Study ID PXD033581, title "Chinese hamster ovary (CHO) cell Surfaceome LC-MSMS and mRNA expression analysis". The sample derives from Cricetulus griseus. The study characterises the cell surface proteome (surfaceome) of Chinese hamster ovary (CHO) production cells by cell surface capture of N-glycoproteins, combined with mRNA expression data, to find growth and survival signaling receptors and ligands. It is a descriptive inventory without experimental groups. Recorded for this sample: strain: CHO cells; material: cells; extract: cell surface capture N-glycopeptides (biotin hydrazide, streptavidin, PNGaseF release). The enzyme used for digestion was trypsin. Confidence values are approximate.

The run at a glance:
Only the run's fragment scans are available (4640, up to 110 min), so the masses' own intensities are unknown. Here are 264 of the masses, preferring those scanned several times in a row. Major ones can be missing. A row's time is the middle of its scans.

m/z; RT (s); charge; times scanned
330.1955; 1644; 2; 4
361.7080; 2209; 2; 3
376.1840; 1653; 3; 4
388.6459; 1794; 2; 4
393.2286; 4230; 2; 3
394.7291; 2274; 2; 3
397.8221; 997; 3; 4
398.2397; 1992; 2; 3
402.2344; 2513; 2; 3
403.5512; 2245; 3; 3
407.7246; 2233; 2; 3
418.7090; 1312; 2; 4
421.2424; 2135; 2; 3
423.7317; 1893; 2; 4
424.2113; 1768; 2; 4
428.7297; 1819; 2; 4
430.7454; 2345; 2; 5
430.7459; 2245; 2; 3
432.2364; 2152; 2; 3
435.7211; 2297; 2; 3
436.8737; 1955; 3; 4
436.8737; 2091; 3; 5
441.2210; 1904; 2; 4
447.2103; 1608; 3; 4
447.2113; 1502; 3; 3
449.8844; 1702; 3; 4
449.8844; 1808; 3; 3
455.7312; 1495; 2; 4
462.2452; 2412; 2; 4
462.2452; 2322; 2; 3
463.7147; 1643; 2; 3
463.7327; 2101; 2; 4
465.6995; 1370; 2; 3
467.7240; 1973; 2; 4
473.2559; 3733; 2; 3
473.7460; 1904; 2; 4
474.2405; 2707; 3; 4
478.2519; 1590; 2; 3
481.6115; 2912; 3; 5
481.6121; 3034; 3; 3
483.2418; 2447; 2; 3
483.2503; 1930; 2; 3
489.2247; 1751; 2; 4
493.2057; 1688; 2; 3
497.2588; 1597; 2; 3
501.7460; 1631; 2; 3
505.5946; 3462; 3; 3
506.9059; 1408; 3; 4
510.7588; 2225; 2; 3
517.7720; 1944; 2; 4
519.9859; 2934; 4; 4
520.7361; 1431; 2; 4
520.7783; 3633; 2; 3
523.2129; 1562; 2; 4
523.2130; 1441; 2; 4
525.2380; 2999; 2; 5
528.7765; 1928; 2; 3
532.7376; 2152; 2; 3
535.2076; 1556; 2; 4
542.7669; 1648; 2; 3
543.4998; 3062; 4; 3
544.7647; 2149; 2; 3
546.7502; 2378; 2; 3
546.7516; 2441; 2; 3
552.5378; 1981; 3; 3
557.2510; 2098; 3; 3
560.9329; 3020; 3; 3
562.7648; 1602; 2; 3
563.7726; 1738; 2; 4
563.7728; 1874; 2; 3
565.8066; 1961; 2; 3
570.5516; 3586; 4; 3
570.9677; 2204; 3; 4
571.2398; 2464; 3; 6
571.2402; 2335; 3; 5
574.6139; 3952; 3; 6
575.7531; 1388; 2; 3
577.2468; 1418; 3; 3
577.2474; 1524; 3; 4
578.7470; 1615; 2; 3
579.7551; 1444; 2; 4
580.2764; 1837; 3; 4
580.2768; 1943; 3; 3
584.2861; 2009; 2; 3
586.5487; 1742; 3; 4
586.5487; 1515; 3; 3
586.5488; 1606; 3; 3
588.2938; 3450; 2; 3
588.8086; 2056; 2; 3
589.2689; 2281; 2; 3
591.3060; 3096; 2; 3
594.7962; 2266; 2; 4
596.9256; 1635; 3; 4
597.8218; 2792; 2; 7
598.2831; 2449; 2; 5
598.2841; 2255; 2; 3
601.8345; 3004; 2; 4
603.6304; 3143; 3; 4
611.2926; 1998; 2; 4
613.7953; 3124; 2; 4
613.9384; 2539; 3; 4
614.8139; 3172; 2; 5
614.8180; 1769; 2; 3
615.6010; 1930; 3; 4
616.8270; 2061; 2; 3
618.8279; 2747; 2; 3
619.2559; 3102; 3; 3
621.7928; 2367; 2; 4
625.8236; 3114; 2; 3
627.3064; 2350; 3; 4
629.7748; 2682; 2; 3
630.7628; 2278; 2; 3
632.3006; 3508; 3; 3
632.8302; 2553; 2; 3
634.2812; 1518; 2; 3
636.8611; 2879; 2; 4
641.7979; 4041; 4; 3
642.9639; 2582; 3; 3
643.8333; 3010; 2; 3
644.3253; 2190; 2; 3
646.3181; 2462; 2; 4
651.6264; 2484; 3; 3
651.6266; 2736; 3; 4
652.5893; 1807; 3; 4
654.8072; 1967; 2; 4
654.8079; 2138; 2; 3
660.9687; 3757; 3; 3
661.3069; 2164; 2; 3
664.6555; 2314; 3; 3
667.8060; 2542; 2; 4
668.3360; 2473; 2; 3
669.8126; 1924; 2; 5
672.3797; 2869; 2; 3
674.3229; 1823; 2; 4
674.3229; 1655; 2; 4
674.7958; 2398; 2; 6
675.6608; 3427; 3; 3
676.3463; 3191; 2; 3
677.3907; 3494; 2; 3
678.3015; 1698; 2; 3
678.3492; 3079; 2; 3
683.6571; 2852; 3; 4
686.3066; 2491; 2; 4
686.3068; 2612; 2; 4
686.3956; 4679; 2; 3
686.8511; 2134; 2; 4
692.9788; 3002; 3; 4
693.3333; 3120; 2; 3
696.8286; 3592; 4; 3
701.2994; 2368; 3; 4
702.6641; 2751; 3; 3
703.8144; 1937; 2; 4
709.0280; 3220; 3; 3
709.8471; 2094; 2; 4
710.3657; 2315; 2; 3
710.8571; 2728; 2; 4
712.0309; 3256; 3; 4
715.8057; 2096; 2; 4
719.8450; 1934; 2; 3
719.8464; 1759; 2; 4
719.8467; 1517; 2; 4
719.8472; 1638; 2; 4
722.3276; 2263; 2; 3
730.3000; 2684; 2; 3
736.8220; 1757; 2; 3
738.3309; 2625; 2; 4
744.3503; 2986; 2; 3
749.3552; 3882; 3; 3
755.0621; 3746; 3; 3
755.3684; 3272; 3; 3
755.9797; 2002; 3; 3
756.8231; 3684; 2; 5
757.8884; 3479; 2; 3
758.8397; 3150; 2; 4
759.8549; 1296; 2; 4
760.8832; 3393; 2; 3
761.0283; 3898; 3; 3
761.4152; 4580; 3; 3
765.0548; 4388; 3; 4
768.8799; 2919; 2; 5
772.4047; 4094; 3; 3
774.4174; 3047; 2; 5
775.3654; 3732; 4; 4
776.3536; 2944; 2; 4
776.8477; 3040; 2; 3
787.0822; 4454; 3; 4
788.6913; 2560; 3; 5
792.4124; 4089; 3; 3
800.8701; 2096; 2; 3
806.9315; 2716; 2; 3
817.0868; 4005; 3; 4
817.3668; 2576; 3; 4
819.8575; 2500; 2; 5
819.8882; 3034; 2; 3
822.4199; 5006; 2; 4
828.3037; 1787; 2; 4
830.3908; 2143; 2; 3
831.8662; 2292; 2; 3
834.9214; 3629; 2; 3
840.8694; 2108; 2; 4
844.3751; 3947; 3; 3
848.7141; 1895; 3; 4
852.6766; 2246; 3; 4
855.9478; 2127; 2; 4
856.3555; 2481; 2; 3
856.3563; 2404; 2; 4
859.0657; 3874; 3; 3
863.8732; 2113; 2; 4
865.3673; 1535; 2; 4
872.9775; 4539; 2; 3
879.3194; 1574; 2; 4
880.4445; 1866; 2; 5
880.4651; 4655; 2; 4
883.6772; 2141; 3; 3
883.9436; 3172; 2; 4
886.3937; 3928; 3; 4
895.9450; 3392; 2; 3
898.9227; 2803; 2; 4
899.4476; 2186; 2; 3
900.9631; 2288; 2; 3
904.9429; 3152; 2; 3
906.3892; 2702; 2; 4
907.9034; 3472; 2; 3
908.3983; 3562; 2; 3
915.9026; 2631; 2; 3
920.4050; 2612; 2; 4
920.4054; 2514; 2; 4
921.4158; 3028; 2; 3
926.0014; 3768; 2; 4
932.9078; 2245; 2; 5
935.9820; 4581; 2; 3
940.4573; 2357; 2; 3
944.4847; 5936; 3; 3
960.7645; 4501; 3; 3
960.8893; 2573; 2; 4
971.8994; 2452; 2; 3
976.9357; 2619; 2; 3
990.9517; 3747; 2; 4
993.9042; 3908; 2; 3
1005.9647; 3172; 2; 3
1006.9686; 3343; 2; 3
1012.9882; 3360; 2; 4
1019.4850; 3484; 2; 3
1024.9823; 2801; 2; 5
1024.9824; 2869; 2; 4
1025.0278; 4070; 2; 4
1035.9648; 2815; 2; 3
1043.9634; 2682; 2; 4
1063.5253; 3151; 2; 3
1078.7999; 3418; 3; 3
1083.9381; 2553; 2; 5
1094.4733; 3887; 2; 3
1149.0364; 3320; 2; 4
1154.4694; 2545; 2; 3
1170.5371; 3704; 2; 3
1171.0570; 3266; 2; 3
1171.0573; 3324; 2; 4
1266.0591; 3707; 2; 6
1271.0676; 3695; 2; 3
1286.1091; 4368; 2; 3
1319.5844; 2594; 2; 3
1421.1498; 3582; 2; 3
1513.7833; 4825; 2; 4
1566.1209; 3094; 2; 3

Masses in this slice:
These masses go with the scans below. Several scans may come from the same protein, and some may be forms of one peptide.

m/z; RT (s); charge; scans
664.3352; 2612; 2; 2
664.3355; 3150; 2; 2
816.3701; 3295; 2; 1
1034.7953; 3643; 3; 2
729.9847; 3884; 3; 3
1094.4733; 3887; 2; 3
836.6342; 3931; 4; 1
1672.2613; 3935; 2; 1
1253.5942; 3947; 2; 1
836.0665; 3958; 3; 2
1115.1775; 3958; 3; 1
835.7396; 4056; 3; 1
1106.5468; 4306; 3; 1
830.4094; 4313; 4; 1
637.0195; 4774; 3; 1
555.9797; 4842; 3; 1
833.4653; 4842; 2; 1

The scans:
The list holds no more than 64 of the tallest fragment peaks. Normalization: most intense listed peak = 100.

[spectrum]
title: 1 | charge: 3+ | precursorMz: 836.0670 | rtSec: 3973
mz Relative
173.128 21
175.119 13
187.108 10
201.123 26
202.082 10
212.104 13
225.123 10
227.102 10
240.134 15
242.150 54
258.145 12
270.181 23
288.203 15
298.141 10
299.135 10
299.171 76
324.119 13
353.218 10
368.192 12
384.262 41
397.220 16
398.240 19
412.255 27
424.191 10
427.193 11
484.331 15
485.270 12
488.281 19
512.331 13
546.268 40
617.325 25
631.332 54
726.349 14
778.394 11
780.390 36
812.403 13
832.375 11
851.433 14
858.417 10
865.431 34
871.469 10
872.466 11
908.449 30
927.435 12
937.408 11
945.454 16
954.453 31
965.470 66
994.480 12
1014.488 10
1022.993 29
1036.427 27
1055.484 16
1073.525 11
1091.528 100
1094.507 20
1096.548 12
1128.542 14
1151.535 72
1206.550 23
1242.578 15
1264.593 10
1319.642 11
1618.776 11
Shortlist:
1. NSLN[Deamidated]LTFHAQN[Deamidated]LGEGGAYEAELR, probability 35%
2. N[Deamidated]SLN[Deamidated]LTFHAQNLGEGGAYEAELR, probability 15%
3. NSLN[Deamidated]LTFHAQ[Deamidated]NLGEGGAYEAELR, probability 15%
4. N[Deamidated]SLNLTFHAQN[Deamidated]LGEGGAYEAELR, probability 5%
Too few site-determining ions to place the modification firmly.
Annotated peaks for the first candidate: y1 (175.119), b2 (202.082), y2 (288.203), b3-NH3 (298.141), y4 (488.281), y5 (617.325), y6 (780.390), y7 (851.433), y8 (908.449), y9 (965.470), y10 (1094.507), y11 (1151.535), b11 (1242.578)

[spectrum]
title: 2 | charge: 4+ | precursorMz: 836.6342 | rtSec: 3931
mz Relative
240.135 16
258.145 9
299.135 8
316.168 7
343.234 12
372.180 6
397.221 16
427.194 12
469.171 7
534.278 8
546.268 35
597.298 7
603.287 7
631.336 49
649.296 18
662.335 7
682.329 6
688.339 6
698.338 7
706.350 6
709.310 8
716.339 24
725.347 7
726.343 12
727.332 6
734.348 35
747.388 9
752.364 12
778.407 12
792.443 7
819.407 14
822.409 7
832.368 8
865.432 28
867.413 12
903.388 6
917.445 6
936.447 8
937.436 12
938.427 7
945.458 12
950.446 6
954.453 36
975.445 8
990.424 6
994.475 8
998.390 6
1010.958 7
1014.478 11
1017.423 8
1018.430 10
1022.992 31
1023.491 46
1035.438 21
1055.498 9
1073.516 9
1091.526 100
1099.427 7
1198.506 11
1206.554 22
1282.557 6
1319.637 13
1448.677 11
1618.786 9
Shortlist:
1. VTGLSNC[+58.0055]TSNYTPNSQGLELDPESFPHHLQ, probability 90%
Annotated peaks: b3-H2O (240.135), b3 (258.145), internal PNS (299.135), y5++ (316.168), internal PHH (372.180), y3 (397.221), internal PNSQ (427.194), y4 (534.278), y9++ (546.268), internal PNSQGL (597.298), y5 (631.336), y18+++ (682.329), y12-NH3++ (716.339), y6 (778.407), y7 (865.432), b9-H2O (903.388), y16++ (917.445), y8 (994.475), y18-NH3++ (1014.478), b10-H2O (1017.423), b10-H2O M+1 (1018.430), y18++ (1022.992), y18++ M+1 (1023.491), b10 (1035.438), y19++ (1073.516), y9 (1091.526), b11 (1198.506), y10 (1206.554), y11 (1319.637), y12 (1448.677), y14 (1618.786)

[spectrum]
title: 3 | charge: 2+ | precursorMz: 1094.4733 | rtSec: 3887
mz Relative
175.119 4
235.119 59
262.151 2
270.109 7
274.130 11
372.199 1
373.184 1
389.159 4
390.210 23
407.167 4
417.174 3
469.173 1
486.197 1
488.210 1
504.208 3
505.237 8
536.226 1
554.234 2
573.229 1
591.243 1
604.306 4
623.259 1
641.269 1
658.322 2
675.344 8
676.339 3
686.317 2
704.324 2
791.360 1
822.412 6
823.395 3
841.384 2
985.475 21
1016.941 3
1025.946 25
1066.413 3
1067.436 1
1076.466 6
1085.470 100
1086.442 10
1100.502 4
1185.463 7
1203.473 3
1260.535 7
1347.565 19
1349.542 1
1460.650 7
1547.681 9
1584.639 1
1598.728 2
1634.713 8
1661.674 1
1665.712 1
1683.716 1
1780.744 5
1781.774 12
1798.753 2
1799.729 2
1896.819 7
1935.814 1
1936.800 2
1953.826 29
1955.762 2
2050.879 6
Shortlist:
1. HPGNFSSLSC[+58.0055]DYFAVN[+0.9840]QSR, probability 85%
Annotated peaks: y1 (175.119), b2 (235.119), y2 (262.151), b3-H2O (274.130), y3-H2O (372.199), y3-NH3 (373.184), b4-NH3 (389.159), y3 (390.210), y4-NH3 (488.210), y4 (505.237), b5-NH3 (536.226), y5 (604.306), b6-NH3 (623.259), y6-NH3 (658.322), y6 (675.344), y7 (822.412), y8 (985.475), y18-H2O++ (1016.941), y18++ (1025.946), precursor-H2O++ (1085.470), y9 (1100.502), b11-H2O (1185.463), b11 (1203.473), b14 (1584.639), b15-H2O (1665.712), b15 (1683.716), b16-H2O (1780.744), b16 (1798.753), y16 (1896.819), y17-H2O (1935.814), y17-NH3 (1936.800), y17 (1953.826), y18 (2050.879)

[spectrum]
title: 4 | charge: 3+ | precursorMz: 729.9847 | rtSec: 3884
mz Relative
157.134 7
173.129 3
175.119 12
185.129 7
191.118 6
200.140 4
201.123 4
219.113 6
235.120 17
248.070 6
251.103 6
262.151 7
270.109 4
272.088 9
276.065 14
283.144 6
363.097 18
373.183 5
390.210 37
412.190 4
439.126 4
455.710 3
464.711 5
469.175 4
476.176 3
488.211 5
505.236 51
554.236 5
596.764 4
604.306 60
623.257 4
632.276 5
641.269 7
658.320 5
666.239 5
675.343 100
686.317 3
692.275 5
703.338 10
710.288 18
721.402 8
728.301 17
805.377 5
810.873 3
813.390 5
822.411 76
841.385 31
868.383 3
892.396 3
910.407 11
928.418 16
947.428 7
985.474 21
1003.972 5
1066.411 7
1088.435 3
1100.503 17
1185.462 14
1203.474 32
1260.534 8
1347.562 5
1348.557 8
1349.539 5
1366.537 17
Same neutral mass as scan 3, at another charge and at about the same time. Recurring here: scan 3's y2, y3, y4, y5, y6, y7, y8 and y9.
Shortlist:
1. HPGNFSSLSC[+58.0055]DYFAVN[+0.9840]QSR, probability 90%
Annotated peaks: internal SL-CO (173.129), y1 (175.119), internal FA-CO (191.118), internal SL (201.123), internal FA (219.113), b2 (235.120), y2 (262.151), y3-NH3 (373.183), y3 (390.210), b8-NH3++ (412.190), b9-NH3++ (455.710), y4-NH3 (488.211), y4 (505.236), y5 (604.306), b6-NH3 (623.257), y6-NH3 (658.320), y6 (675.343), b7-NH3 (710.288), y7 (822.411), b9-NH3 (910.407), y8 (985.474), y9 (1100.503), b11-H2O (1185.462), b11 (1203.474), y11 (1348.557), b12 (1366.537)

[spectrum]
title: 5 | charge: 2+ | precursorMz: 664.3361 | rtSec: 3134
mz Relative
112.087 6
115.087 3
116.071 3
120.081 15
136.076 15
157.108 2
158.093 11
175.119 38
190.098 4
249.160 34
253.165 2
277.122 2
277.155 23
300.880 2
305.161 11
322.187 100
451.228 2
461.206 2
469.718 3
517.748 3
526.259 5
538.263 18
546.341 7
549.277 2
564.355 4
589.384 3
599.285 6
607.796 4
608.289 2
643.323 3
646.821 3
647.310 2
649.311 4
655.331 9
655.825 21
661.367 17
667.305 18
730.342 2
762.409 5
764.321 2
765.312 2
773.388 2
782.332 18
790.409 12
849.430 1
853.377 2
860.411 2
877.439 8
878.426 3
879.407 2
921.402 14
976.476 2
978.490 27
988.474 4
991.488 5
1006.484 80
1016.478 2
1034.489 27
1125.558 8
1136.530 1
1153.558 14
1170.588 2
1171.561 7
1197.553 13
Shortlist:
1. IYLRN[Deamidated]ESEFR, probability 99%
Annotated peaks: imm. R-NH3 (112.087), imm. F (120.081), imm. Y (136.076), y1-H2O (157.108), y1-NH3 (158.093), y1 (175.119), a2 (249.160), b2 (277.155), y2-NH3 (305.161), y2 (322.187), y3 (451.228), y7-NH3++ (461.206), y7++ (469.718), y8-NH3++ (517.748), y8++ (526.259), y4 (538.263), b4 (546.341), y9-NH3++ (599.285), y9++ (607.796), precursor-H2O++ (655.331), precursor-NH3++ (655.825), b5 (661.367), y5 (667.305), a6 (762.409), y6-H2O (764.321), y6-NH3 (765.312), b6-NH3 (773.388), y6 (782.332), b6 (790.409), b7-NH3 (860.411), b7 (877.439), y7-NH3 (921.402), a8 (978.490), b8-H2O (988.474), b8 (1006.484), y8-NH3 (1034.489), a9 (1125.558), b9-NH3 (1136.530), b9 (1153.558), y9-NH3 (1197.553)

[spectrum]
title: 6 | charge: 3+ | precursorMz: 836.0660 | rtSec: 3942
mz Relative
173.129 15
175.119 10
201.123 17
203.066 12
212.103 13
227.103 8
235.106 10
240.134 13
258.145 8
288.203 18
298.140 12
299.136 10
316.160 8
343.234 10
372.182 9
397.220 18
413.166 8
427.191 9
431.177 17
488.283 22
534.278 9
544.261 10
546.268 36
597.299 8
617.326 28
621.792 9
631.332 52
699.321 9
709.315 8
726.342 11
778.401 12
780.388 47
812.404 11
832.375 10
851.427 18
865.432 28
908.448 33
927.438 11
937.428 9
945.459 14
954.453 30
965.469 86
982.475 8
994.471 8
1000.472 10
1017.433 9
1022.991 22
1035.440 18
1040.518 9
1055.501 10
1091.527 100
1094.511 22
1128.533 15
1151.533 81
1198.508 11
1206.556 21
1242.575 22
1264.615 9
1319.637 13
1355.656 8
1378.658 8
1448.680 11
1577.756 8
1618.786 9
Shortlist:
1. N[Deamidated]SLN[Deamidated]LTFHAQNLGEGGAYEAELR, probability 98%
Annotated peaks: internal SL-CO (173.129), y1 (175.119), internal SL (201.123), b2 (203.066), internal AY (235.106), y2 (288.203), b3-H2O (298.140), b4-H2O (413.166), b4 (431.177), y4 (488.283), b5 (544.261), y5 (617.326), b11++ (621.792), y6 (780.388), y7 (851.427), y8 (908.448), y9 (965.469), b9 (1000.472), y10 (1094.511), b10 (1128.533), y11 (1151.533), b11 (1242.575), y12 (1264.615), b12 (1355.656), y13 (1378.658), y15 (1577.756)

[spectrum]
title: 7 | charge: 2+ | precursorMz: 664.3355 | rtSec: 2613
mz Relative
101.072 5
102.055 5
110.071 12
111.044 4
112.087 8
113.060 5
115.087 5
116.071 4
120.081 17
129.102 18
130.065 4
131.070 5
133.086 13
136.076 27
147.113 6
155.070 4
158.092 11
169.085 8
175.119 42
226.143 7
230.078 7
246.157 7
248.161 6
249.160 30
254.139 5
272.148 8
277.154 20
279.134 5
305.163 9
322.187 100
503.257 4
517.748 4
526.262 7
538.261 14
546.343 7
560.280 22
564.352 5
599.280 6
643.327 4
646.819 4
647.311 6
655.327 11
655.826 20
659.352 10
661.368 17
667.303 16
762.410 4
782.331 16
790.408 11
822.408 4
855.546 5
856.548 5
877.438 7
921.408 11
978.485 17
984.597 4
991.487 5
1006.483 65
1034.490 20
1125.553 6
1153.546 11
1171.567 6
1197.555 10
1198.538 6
Same precursor as scan 5, but 9 min earlier. Recurring here: scan 5's b8, b9, y1, y2, y4, y5, y6 and y8++.
Shortlist:
1. IYLRN[Deamidated]ESEFR, probability 99%
Annotated peaks: imm. E (102.055), imm. R-NH3 (112.087), imm. F (120.081), imm. Y (136.076), y1-NH3 (158.092), y1 (175.119), a2 (249.160), b2 (277.154), y2-NH3 (305.163), y2 (322.187), y8-NH3++ (517.748), y8++ (526.262), y4 (538.261), b4 (546.343), y9-NH3++ (599.280), precursor-H2O++ (655.327), precursor-NH3++ (655.826), b5 (661.368), y5 (667.303), a6 (762.410), y6 (782.331), b6 (790.408), b7 (877.438), y7-NH3 (921.408), a8 (978.485), b8 (1006.483), y8-NH3 (1034.490), a9 (1125.553), b9 (1153.546), y9-NH3 (1197.555)

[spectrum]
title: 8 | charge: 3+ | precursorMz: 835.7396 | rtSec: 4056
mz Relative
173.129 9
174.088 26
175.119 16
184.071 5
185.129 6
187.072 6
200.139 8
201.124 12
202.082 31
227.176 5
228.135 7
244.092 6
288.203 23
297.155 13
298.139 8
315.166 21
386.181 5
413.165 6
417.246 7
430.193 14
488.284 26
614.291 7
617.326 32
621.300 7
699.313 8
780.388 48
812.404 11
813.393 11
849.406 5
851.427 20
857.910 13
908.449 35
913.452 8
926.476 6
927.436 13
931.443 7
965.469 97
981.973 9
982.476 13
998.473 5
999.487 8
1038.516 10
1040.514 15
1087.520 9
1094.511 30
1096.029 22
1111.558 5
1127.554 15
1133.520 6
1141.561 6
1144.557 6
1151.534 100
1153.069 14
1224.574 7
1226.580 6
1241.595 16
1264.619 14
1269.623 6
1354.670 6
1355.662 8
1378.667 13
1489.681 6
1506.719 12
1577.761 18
Relative to scan 6, this peptide measures about 0.98 Da lighter. Recurring here: that scan's y7, y8, y9, y10, y11, y12, y13 and y15. Moved by the same mass: scan 6's b2 to 202.082, b4 to 430.193, b9 to 999.487, b10 to 1127.554, b11 to 1241.595.
Shortlist:
1. NSLN[Deamidated]LTFHAQNLGEGGAYEAELR, probability 99%
Annotated peaks: internal SL-CO (173.129), a2 (174.088), y1 (175.119), b2-H2O (184.071), internal GE (187.072), internal NL-CO (200.139), internal SL (201.124), b2 (202.082), internal NL (228.135), internal GEG (244.092), y2 (288.203), b3-H2O (297.155), b3-NH3 (298.139), b3 (315.166), internal TFH (386.181), b4-NH3 (413.165), y3 (417.246), b4 (430.193), y4 (488.284), y5 (617.326), b11++ (621.300), y6 (780.388), y16-NH3++ (849.406), y7 (851.427), y16++ (857.910), y8 (908.449), y17++ (931.443), y9 (965.469), y18++ (981.973), y18++ M+1 (982.476), b9 (999.487), y19++ (1038.516), y20-NH3++ (1087.520), y10 (1094.511), y20++ (1096.029), b10 (1127.554), y11-H2O (1133.520), y11 (1151.534), b11-NH3 (1224.574), b11 (1241.595), y12 (1264.619), b12 (1354.670), b12 M+1 (1355.662), y13 (1378.667), y14-NH3 (1489.681), y14 (1506.719), y15 (1577.761)

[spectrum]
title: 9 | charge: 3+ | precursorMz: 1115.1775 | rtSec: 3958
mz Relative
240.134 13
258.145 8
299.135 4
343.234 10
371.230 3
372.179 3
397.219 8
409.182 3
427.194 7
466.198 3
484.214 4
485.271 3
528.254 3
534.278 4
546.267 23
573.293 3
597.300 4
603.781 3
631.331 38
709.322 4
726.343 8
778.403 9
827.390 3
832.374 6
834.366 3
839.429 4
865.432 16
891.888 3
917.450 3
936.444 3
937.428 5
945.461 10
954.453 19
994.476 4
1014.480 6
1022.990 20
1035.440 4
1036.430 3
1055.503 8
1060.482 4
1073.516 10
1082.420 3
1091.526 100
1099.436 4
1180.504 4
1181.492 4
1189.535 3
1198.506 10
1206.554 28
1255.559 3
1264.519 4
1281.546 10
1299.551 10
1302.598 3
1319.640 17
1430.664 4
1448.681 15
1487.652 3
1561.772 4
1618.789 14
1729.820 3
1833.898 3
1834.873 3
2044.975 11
The same neutral mass as scan 2, at another charge and at about the same time. Shared peaks include that scan's y9++, y10, y11, y12, y14, y16++, y18++ and y19++.
Shortlist:
1. VTGLSNC[+58.0055]TSNYTPNSQGLELDPESFPHHLQ, probability 90%
Annotated peaks: b3-H2O (240.134), b3 (258.145), internal PNS (299.135), a4 (343.234), b4 (371.230), internal PHH (372.179), y3 (397.219), internal PNSQ (427.194), internal PNSQG (484.214), y4 (534.278), y9++ (546.267), internal PNSQGL (597.300), y10++ (603.781), y5 (631.331), y6 (778.403), b8 (834.366), y7 (865.432), y16++ (917.450), y8 (994.476), y18-NH3++ (1014.480), y18++ (1022.990), b10 (1035.440), y19++ (1073.516), y9 (1091.526), b11-H2O (1180.504), y10-NH3 (1189.535), b11 (1198.506), y10 (1206.554), b12-H2O (1281.546), b12 (1299.551), y11 (1319.640), y12-H2O (1430.664), y12 (1448.681), y13 (1561.772), y14 (1618.789), y15-NH3 (1729.820), y18 (2044.975)

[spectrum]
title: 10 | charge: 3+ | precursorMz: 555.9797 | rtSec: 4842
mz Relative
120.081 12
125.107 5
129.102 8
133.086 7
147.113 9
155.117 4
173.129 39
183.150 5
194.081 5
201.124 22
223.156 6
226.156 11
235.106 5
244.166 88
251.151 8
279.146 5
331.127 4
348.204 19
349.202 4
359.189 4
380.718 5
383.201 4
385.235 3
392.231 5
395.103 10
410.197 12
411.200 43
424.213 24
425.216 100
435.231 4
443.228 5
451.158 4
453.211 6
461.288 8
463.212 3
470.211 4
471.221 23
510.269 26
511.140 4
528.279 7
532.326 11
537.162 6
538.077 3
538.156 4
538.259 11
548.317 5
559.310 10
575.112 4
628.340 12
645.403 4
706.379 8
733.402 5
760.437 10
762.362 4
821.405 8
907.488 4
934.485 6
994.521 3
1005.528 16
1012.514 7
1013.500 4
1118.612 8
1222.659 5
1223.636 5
Shortlist:
1. LSPIHIALN[Deamidated]FSLDPK, probability 99%
Annotated peaks: imm. F (120.081), y1-H2O (129.102), y1 (147.113), a2 (173.129), b2 (201.124), internal IH-CO (223.156), y2-H2O (226.156), internal FS (235.106), y2 (244.166), internal IH (251.151), internal PIH (348.204), y3 (359.189), internal PIHI (461.288), internal PIHIA (532.326), b5 (548.317), y5 (559.310), y11++ (628.340), y6 (706.379), y13++ (733.402), y7 (821.405), y8 (934.485), y9 (1005.528), y10 (1118.612)

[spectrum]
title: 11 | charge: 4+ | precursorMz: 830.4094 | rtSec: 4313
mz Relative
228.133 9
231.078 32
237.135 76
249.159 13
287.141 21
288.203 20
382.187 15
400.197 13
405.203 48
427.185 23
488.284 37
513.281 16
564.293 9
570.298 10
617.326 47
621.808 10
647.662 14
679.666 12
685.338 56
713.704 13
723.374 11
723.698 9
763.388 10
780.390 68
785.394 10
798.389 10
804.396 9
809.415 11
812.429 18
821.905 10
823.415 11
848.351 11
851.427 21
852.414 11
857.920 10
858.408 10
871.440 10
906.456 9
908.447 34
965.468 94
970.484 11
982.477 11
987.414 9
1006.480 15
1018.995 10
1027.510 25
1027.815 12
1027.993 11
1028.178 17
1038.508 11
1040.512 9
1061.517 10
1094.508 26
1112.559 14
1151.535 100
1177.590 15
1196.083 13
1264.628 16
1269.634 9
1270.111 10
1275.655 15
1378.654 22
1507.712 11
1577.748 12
Shortlist:
1. HVYLGDKNSLN[Deamidated]LTFHAQNLGEGGAYEAELR as its M+1 isotope, probability 90%
Annotated peaks: internal NL (228.133), b2 (237.135), y2 (288.203), b3-H2O (382.187), b3 (400.197), y4 (488.284), b4 (513.281), b10++ (564.293), b5 (570.298), y5 (617.326), b11++ (621.808), b6 (685.338), y6 (780.390), y7 (851.427), y16++ (857.920), b16++ (906.456), y8 (908.447), y9 (965.468), b17++ (970.484), b18-NH3++ (1018.995), b18++ (1027.510), y19++ (1038.508), y10 (1094.508), b20++ (1112.559), y11 (1151.535), y22++ (1196.083), y12 (1264.628), b24++ (1269.634), y13 (1378.654), y15 (1577.748)

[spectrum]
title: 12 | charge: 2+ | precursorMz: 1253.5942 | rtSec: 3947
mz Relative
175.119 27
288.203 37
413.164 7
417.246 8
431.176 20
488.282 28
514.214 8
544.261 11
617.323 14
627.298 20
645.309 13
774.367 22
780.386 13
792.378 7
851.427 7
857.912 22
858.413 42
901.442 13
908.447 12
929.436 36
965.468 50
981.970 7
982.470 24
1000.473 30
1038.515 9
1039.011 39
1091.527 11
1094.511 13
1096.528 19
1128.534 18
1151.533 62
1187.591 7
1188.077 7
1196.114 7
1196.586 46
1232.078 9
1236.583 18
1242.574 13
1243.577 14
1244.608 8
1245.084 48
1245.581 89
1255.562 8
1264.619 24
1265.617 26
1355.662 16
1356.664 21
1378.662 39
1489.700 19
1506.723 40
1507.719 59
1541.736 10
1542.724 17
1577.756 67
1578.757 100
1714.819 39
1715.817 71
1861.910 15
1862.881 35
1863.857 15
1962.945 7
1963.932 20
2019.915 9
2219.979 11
The same neutral mass as scan 6, in a different charge state and at about the same time. Shared peaks include scan 6's y7, y8, y9, y10, y11, y12, y13 and y15.
Shortlist:
1. N[Deamidated]SLN[Deamidated]LTFHAQNLGEGGAYEAELR, probability 95%
Annotated peaks: y1 (175.119), y2 (288.203), b4-H2O (413.164), y3 (417.246), b4 (431.176), y4 (488.282), b5 (544.261), y5 (617.323), b6-H2O (627.298), b6 (645.309), b7-H2O (774.367), y6 (780.386), b7 (792.378), y7 (851.427), y16++ (857.912), y16++ M+1 (858.413), a8 (901.442), y8 (908.447), b8 (929.436), y9 (965.468), y18++ (981.970), b9-H2O (982.470), b9 (1000.473), y19++ (1038.515), y10 (1094.511), b10 (1128.534), y11 (1151.533), b11 (1242.574), b11 M+1 (1243.577), precursor-NH3++ (1245.084), precursor-NH3++ M+1 (1245.581), y12 (1264.619), y12 M+1 (1265.617), b12 (1355.662), b12 M+1 (1356.664), y13 (1378.662), y14-NH3 (1489.700), y14 (1506.723), y14 M+1 (1507.719), b14 (1541.736), y15 (1577.756), y15 M+1 (1578.757), y16 (1714.819), y16 M+1 (1715.817), y18 (1962.945)

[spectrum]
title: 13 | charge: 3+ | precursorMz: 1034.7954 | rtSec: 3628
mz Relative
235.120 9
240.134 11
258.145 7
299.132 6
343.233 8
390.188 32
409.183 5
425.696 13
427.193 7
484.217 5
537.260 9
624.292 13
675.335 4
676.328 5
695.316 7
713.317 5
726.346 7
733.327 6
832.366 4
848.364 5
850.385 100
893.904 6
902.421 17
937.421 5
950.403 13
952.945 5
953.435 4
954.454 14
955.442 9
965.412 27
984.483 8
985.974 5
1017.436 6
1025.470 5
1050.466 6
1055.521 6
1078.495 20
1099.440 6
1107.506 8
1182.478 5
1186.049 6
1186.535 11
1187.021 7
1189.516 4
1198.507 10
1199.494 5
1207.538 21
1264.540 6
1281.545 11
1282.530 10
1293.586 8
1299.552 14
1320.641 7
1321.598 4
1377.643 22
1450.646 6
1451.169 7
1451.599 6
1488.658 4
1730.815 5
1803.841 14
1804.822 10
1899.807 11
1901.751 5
Compared with scan 2, the neutral mass is about 241.14 Da lighter. The peaks in common include that scan's b3 and b11. Shifted by that mass, divided by the ion's charge: that scan's y5 to 390.188 (y3 here), y6 to 537.260 (y4 here), y7 to 624.292 (y5 here), y9 to 850.385 (y7 here), y9++ to 425.696 (y7++ here).
Shortlist:
1. VTGLSNC[+58.0055]TSNYTPNSQGLELDPESFPHH, probability 90%
Annotated peaks: internal PH (235.120), b3-H2O (240.134), b3 (258.145), y3 (390.188), y7++ (425.696), internal PNSQ (427.193), internal PNSQG (484.217), y4 (537.260), y5 (624.292), internal PESFPH (695.316), b7 (733.327), y7-H2O (832.366), y7 (850.385), y16-NH3++ (893.904), y16++ (902.421), y17++ (952.945), y8 (965.412), b10-H2O (1017.436), y18-H2O++ (1025.470), y9 (1078.495), y10-H2O (1189.516), b11 (1198.507), y10 (1207.538), b12-H2O (1281.545), b12-NH3 (1282.530), b12 (1299.552), y12 (1377.643), y16 (1803.841)

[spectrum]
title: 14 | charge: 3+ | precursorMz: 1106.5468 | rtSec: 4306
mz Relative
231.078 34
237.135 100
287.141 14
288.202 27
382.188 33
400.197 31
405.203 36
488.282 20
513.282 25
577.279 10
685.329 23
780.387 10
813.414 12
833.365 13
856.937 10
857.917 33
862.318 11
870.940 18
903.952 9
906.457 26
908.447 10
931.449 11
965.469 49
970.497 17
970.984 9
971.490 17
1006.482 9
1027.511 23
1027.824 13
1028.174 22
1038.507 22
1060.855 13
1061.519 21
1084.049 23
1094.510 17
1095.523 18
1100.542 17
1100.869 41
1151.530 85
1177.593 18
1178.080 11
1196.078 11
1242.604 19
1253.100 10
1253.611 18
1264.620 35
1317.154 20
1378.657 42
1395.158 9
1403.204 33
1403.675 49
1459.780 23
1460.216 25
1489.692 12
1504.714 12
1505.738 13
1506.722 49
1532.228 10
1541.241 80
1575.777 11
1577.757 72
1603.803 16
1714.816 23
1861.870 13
Against scan 6, the neutral mass is about 811.44 Da heavier. The peaks in common include that scan's y6, y8, y9, y10, y11, y12, y13 and y15. Moved by the same mass, divided by the ion's charge: scan 6's b4 to 1242.604 (b11 here), b11++ to 1027.511 (b18++ here).
Shortlist:
1. HVYLGDKNSLN[Deamidated]LTFHAQNLGEGGAYEAELR, probability 85%
2. HVYLGDKN[Deamidated]SLNLTFHAQNLGEGGAYEAELR, probability 10%
Too few site-determining ions to place the modification firmly.
Annotated peaks for the first candidate: b2 (237.135), y2 (288.202), b3-H2O (382.188), b3 (400.197), y4 (488.282), b4 (513.282), b6 (685.329), y6 (780.387), b7 (813.414), y16++ (857.917), b15++ (870.940), b16++ (906.457), y8 (908.447), y17++ (931.449), y9 (965.469), b17++ (970.497), b18++ (1027.511), y19++ (1038.507), y29+++ (1060.855), b19++ (1084.049), y10 (1094.510), y10 M+1 (1095.523), precursor-H2O+++ (1100.542), precursor-NH3+++ (1100.869), y11 (1151.530), y22++ (1196.078), b11 (1242.604), y23++ (1253.100), y23++ M+1 (1253.611), y12 (1264.620), y24++ (1317.154), y13 (1378.657), y14-NH3 (1489.692), y14 (1506.722), y28-H2O++ (1532.228), y28++ (1541.241), y15 (1577.757), b14 (1603.803), y16 (1714.816), y17 (1861.870)

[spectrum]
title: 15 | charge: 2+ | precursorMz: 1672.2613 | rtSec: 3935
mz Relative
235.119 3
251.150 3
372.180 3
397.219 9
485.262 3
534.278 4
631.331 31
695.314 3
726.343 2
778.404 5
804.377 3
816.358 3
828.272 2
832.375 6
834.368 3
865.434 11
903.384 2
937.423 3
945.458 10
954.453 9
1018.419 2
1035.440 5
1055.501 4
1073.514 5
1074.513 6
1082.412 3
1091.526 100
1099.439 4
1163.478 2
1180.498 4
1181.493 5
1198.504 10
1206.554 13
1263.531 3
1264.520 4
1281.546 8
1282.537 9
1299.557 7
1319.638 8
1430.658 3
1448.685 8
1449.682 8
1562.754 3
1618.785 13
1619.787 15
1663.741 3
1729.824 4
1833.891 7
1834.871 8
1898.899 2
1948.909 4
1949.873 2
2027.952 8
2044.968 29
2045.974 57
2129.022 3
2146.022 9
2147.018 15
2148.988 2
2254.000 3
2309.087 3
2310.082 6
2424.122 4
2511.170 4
The same neutral mass as scan 2, in a different charge state and at about the same time. Recurring here: scan 2's y6, y7, y9, y10, y11, y12, y14 and y19++.
Shortlist:
1. VTGLSNC[+58.0055]TSNYTPNSQGLELDPESFPHHLQ, probability 90%
Annotated peaks: internal PH (235.119), internal HL (251.150), internal PHH (372.180), y3 (397.219), internal PHHL (485.262), y4 (534.278), y5 (631.331), internal PESFPH (695.314), y6 (778.404), b8-H2O (816.358), b8 (834.368), y7 (865.434), b9-H2O (903.384), b10-NH3 (1018.419), b10 (1035.440), y19++ (1073.514), y9 (1091.526), b11-H2O (1180.498), b11-H2O M+1 (1181.493), b11 (1198.504), y10 (1206.554), b12-H2O (1281.546), b12-NH3 (1282.537), b12 (1299.557), y11 (1319.638), y12-H2O (1430.658), y12 (1448.685), y12 M+1 (1449.682), y14 (1618.785), y14 M+1 (1619.787), precursor-NH3++ (1663.741), y15-NH3 (1729.824), y16 (1833.891), y18-NH3 (2027.952), y18 (2044.968), y18 M+1 (2045.974), y19 (2146.022), y19 M+1 (2147.018), y20 (2309.087), y20 M+1 (2310.082)

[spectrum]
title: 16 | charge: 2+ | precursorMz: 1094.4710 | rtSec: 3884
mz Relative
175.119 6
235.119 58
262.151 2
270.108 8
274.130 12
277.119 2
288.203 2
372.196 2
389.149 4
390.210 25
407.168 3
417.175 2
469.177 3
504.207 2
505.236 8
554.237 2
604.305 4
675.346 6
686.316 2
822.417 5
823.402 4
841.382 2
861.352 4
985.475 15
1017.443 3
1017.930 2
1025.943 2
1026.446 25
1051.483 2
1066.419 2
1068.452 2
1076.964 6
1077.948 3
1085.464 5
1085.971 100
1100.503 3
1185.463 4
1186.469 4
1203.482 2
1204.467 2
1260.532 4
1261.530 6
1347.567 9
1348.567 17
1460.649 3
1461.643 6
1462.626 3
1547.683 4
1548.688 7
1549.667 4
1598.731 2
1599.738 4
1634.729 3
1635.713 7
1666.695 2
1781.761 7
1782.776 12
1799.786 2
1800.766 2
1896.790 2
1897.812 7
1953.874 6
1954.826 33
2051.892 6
Same precursor as scan 3 and at about the same time. Shared peaks include scan 3's y4, y5, y6, y7, y8, y9, y16 and y18++.
Shortlist:
1. HPGNFSSLSC[+58.0055]DYFAVN[+0.9840]QSR, probability 90%
Annotated peaks: y1 (175.119), b2 (235.119), y2 (262.151), b3-H2O (274.130), y3-H2O (372.196), b4-NH3 (389.149), y3 (390.210), y4 (505.236), y5 (604.305), y6 (675.346), y7 (822.417), y8 (985.475), y18-NH3++ (1017.443), y18++ (1025.943), precursor-H2O++ (1085.464), precursor-NH3++ (1085.971), y9 (1100.503), b11-H2O (1185.463), b11-NH3 (1186.469), b11 (1203.482), y10 (1261.530), y11 (1348.567), y12 (1461.643), y13 (1548.688), y14 (1635.713), b15-NH3 (1666.695), y15 (1782.776), y16 (1896.790)

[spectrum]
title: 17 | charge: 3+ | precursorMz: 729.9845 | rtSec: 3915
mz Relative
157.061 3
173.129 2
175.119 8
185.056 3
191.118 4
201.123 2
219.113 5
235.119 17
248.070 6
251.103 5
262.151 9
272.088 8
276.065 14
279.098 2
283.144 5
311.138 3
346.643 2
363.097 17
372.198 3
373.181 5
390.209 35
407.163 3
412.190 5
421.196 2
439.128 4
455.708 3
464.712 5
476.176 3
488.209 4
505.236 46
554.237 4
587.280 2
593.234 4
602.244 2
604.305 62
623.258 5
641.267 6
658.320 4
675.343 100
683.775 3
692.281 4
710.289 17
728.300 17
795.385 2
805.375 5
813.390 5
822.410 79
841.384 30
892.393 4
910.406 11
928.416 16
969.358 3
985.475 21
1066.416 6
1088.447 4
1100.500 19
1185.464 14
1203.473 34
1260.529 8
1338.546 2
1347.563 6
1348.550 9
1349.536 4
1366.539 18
Same neutral mass as scan 3, in a different charge state and at about the same time. Shared peaks include scan 3's y2, y3, y4, y5, y6, y7, y8 and y9.
Shortlist:
1. HPGNFSSLSC[+58.0055]DYFAVN[+0.9840]QSR, probability 90%
Annotated peaks: internal SL-CO (173.129), y1 (175.119), internal FA-CO (191.118), internal SL (201.123), internal FA (219.113), b2 (235.119), internal DY-CO (251.103), y2 (262.151), internal DY (279.098), internal YF-CO (283.144), internal YF (311.138), y3-H2O (372.198), y3-NH3 (373.181), y3 (390.209), b8-NH3++ (412.190), b9-NH3++ (455.708), y4-NH3 (488.209), y4 (505.236), y5-NH3 (587.280), b11-H2O++ (593.234), b11++ (602.244), y5 (604.305), b6-NH3 (623.258), y6-NH3 (658.320), y6 (675.343), b12++ (683.775), b7-NH3 (710.289), y7 (822.410), b9-NH3 (910.406), y8 (985.475), b10 (1088.447), y9 (1100.500), b11-H2O (1185.464), b11 (1203.473), a12 (1338.546), y11 (1348.550), b12 (1366.539)

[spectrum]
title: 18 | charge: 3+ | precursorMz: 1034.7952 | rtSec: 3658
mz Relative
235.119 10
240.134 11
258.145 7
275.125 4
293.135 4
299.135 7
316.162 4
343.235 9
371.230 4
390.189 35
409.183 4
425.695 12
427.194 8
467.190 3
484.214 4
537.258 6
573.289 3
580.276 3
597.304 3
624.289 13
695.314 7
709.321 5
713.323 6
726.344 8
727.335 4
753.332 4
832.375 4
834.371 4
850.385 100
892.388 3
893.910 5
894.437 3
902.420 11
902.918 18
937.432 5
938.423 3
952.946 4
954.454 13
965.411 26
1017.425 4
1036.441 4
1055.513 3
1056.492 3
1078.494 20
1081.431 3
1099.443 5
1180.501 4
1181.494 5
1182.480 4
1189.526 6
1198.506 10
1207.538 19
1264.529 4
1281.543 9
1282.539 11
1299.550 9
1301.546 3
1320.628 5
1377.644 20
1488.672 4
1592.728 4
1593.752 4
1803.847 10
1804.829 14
Same precursor as scan 13. Shared peaks include that scan's y7, y7++, y8, y9, y10, y12, y16++ and y17++.
Shortlist:
1. VTGLSNC[+58.0055]TSNYTPNSQGLELDPESFPHH, probability 90%
Annotated peaks: internal PH (235.119), b3-H2O (240.134), b3 (258.145), y2-H2O (275.125), y2 (293.135), internal PNS (299.135), a4 (343.235), b4 (371.230), y3 (390.189), y7++ (425.695), internal PNSQ (427.194), internal PNSQG (484.214), y4 (537.258), y5 (624.289), internal PESFPH (695.314), y6 (753.332), y7-H2O (832.375), b8 (834.371), y7 (850.385), y16-NH3++ (893.910), y16++ (902.420), y16++ M+1 (902.918), y17++ (952.946), y8 (965.411), b10-H2O (1017.425), y9 (1078.494), b11-H2O (1180.501), y10-H2O (1189.526), b11 (1198.506), y10 (1207.538), b12-H2O (1281.543), b12-H2O M+1 (1282.539), b12 (1299.550), y11 (1320.628), y12 (1377.644), y13-NH3 (1488.672), y14 (1592.728)

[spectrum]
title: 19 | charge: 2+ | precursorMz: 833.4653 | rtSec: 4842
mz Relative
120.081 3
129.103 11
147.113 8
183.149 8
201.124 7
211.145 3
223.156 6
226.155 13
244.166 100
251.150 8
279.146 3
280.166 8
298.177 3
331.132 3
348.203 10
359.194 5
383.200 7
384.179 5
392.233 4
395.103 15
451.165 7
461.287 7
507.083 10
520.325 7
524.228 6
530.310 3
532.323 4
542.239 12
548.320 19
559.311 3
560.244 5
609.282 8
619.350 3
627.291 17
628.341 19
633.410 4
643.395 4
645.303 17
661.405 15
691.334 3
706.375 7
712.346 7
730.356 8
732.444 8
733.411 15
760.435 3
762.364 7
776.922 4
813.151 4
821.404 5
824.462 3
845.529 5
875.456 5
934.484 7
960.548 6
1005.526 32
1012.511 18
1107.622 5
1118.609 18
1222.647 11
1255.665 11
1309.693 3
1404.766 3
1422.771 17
Same neutral mass as scan 10, at another charge and at about the same time. The peaks in common include that scan's y5, y6, y7, y8, y9, y10, y11++ and y13++.
Shortlist:
1. LSPIHIALN[Deamidated]FSLDPK, probability 99%
Annotated peaks: imm. F (120.081), y1-H2O (129.103), y1 (147.113), internal PI-CO (183.149), b2 (201.124), internal PI (211.145), internal IH-CO (223.156), y2-H2O (226.155), y2 (244.166), internal IH (251.150), b3-H2O (280.166), b3 (298.177), internal PIH (348.203), y3 (359.194), internal PIHI (461.287), a5 (520.325), b5-H2O (530.310), internal PIHIA (532.323), b5 (548.320), y5 (559.311), y11++ (628.341), a6 (633.410), b6-H2O (643.395), b6 (661.405), y6 (706.375), b7 (732.444), y13++ (733.411), y14++ (776.922), y7 (821.404), precursor-H2O++ (824.462), b8 (845.529), y8 (934.484), b9 (960.548), y9 (1005.526), b10 (1107.622), y10 (1118.609), y11 (1255.665), b13-H2O (1404.766), b13 (1422.771)

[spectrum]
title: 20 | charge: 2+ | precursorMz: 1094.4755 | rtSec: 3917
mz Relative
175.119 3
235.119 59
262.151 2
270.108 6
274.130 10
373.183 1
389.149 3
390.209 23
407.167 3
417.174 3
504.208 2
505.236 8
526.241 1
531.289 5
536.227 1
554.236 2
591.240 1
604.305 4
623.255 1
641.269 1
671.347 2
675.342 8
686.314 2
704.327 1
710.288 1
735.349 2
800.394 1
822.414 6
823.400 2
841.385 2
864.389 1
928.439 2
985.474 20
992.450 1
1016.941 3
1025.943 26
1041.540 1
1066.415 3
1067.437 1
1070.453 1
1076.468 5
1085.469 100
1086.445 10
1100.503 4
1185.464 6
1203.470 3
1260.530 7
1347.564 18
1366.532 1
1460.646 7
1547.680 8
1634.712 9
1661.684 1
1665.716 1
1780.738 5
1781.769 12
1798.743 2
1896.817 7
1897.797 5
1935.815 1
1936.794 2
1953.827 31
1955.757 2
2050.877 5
The same neutral mass as scan 4, in a different charge state. A modification may sit on another residue here, which would move the fragments between the two sites. Recurring here: scan 4's b2, y1, y2 and y3.
Shortlist:
1. HPGN[+0.9840]FSSLSC[+58.0055]DYFAVNQSR, probability 85%
Annotated peaks: y1 (175.119), b2 (235.119), y2 (262.151), internal PGN[+0.9840] (270.108), b3-H2O (274.130), y3-NH3 (373.183), y3 (390.209), b4 (407.167), internal PGN[+0.9840]F (417.174), internal PGN[+0.9840]FS (504.208), a5 (526.241), b5-H2O (536.227), b5 (554.236), internal PGN[+0.9840]FSS (591.240), b6-H2O (623.255), b6 (641.269), b7-H2O (710.288), b8 (841.385), y18-H2O++ (1016.941), y18++ (1025.943), precursor-H2O++ (1085.469), y10 (1260.530), y11 (1347.564), y12 (1460.646), y13 (1547.680), y14 (1634.712), b16-H2O (1780.738), y15 (1781.769), b16 (1798.743), y16 (1896.817), y17-H2O (1935.815), y17-NH3 (1936.794), y17 (1953.827), y18 (2050.877)

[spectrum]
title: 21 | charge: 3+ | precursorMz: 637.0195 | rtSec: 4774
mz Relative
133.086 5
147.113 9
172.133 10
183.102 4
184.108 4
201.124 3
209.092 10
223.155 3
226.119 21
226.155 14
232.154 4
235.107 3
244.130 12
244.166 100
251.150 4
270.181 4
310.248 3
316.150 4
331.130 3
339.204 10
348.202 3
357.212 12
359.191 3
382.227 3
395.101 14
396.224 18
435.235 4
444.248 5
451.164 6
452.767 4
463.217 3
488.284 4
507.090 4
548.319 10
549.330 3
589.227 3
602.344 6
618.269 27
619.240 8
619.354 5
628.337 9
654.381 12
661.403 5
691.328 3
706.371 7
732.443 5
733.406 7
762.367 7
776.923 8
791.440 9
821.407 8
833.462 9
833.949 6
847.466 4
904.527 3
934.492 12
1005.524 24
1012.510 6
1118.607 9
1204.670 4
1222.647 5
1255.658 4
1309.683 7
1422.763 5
Relative to scan 10, the neutral mass is about 243.12 Da heavier. Shared peaks include scan 10's y3, y6, y7, y8, y9, y10, y11++ and y13++. Moved by the same mass: scan 10's b2 to 444.248 (b4 here), b5 to 791.440 (b7 here).
Shortlist:
1. DKLSPIHIALN[Deamidated]FSLDPK, probability 99%
Annotated peaks: y1 (147.113), internal LS (201.124), internal IH-CO (223.155), b2-H2O (226.119), y2-H2O (226.155), internal FS (235.107), b2 (244.130), y2 (244.166), internal IH (251.150), internal SLD (316.150), b3-H2O (339.204), internal PIH (348.202), b3 (357.212), y3 (359.191), b7++ (396.224), internal SPIH (435.235), b4 (444.248), b8++ (452.767), internal LN[Deamidated]FS (463.217), b9++ (488.284), b11++ (602.344), y11++ (628.337), b6 (654.381), y6 (706.371), y13++ (733.406), y14++ (776.923), b7 (791.440), y7 (821.407), b8 (904.527), y8 (934.492), y9 (1005.524), y10 (1118.607), y11 (1255.658)

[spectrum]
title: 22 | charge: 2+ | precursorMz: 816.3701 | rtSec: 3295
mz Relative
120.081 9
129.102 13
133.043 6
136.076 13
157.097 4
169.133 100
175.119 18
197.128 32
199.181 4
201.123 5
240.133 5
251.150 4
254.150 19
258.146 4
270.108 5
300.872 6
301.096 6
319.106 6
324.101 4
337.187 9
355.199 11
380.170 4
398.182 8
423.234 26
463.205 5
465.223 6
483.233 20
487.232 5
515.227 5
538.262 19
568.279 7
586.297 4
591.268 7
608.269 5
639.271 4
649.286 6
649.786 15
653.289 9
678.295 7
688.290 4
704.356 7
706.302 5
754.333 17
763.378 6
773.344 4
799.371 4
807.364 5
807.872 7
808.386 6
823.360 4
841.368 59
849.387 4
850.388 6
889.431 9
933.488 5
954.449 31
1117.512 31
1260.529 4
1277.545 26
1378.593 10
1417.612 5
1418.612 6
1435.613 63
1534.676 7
Shortlist:
1. PVGTC[+58.0055]YLSTDNFTR, probability 70%
Annotated peaks: imm. F (120.081), internal VG-CO (129.102), imm. Y (136.076), internal VG (157.097), a2 (169.133), y1 (175.119), b2 (197.128), internal LS (201.123), internal VGT-H2O (240.133), b3 (254.150), internal VGT (258.146), b4-H2O (337.187), b4 (355.199), y3 (423.234), y10++ (639.271), precursor-H2O++ (807.364), precursor-H2O++ M+1 (807.872), y7-NH3 (823.360), y10-NH3 (1260.529), y10 (1277.545), y11 (1378.593), y12-H2O (1417.612), y12-H2O M+1 (1418.612), y12 (1435.613), y13 (1534.676)

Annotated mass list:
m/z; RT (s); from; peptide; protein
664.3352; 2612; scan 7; IYLRN[Deamidated]ESEFR; Itga5
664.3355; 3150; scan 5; IYLRN[Deamidated]ESEFR; Itga5
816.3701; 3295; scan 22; PVGTC[+58.0055]YLSTDNFTR (uncertain); Itga5, if the peptide is right
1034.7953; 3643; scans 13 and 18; VTGLSNC[+58.0055]TSNYTPNSQGLELDPESFPHH; Itga5
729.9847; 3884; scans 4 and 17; HPGNFSSLSC[+58.0055]DYFAVN[+0.9840]QSR; Itga5
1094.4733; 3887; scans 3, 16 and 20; HPGNFSSLSC[+58.0055]DYFAVN[+0.9840]QSR; Itga5
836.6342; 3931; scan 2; VTGLSNC[+58.0055]TSNYTPNSQGLELDPESFPHHLQ; Itga5
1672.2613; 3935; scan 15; VTGLSNC[+58.0055]TSNYTPNSQGLELDPESFPHHLQ; Itga5
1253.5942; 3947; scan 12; N[Deamidated]SLN[Deamidated]LTFHAQNLGEGGAYEAELR; Itga5
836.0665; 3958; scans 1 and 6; N[Deamidated]SLN[Deamidated]LTFHAQNLGEGGAYEAELR; Itga5
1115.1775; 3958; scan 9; VTGLSNC[+58.0055]TSNYTPNSQGLELDPESFPHHLQ; Itga5
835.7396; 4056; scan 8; NSLN[Deamidated]LTFHAQNLGEGGAYEAELR; Itga5
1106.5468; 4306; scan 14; HVYLGDKNSLN[Deamidated]LTFHAQNLGEGGAYEAELR (site uncertain); Itga5
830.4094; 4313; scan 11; HVYLGDKNSLN[Deamidated]LTFHAQNLGEGGAYEAELR as its M+1 isotope; Itga5
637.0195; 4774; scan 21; DKLSPIHIALN[Deamidated]FSLDPK; Itga5
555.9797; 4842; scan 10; LSPIHIALN[Deamidated]FSLDPK; Itga5
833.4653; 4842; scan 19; LSPIHIALN[Deamidated]FSLDPK; Itga5

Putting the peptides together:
- Scans 2, 3, 4, 5, 6, 7, 8, 9, 10, 11, 12, 13, 14, 15, 16, 17, 18, 19, 20 and 21: 8 peptides of Integrin alpha-5 (Itga5, A0A061IJ01). These scans cover residues 592-618, 668-697, 712-730 and 867-896 of its 1053 residues. Scans 1 and 22 may belong here too.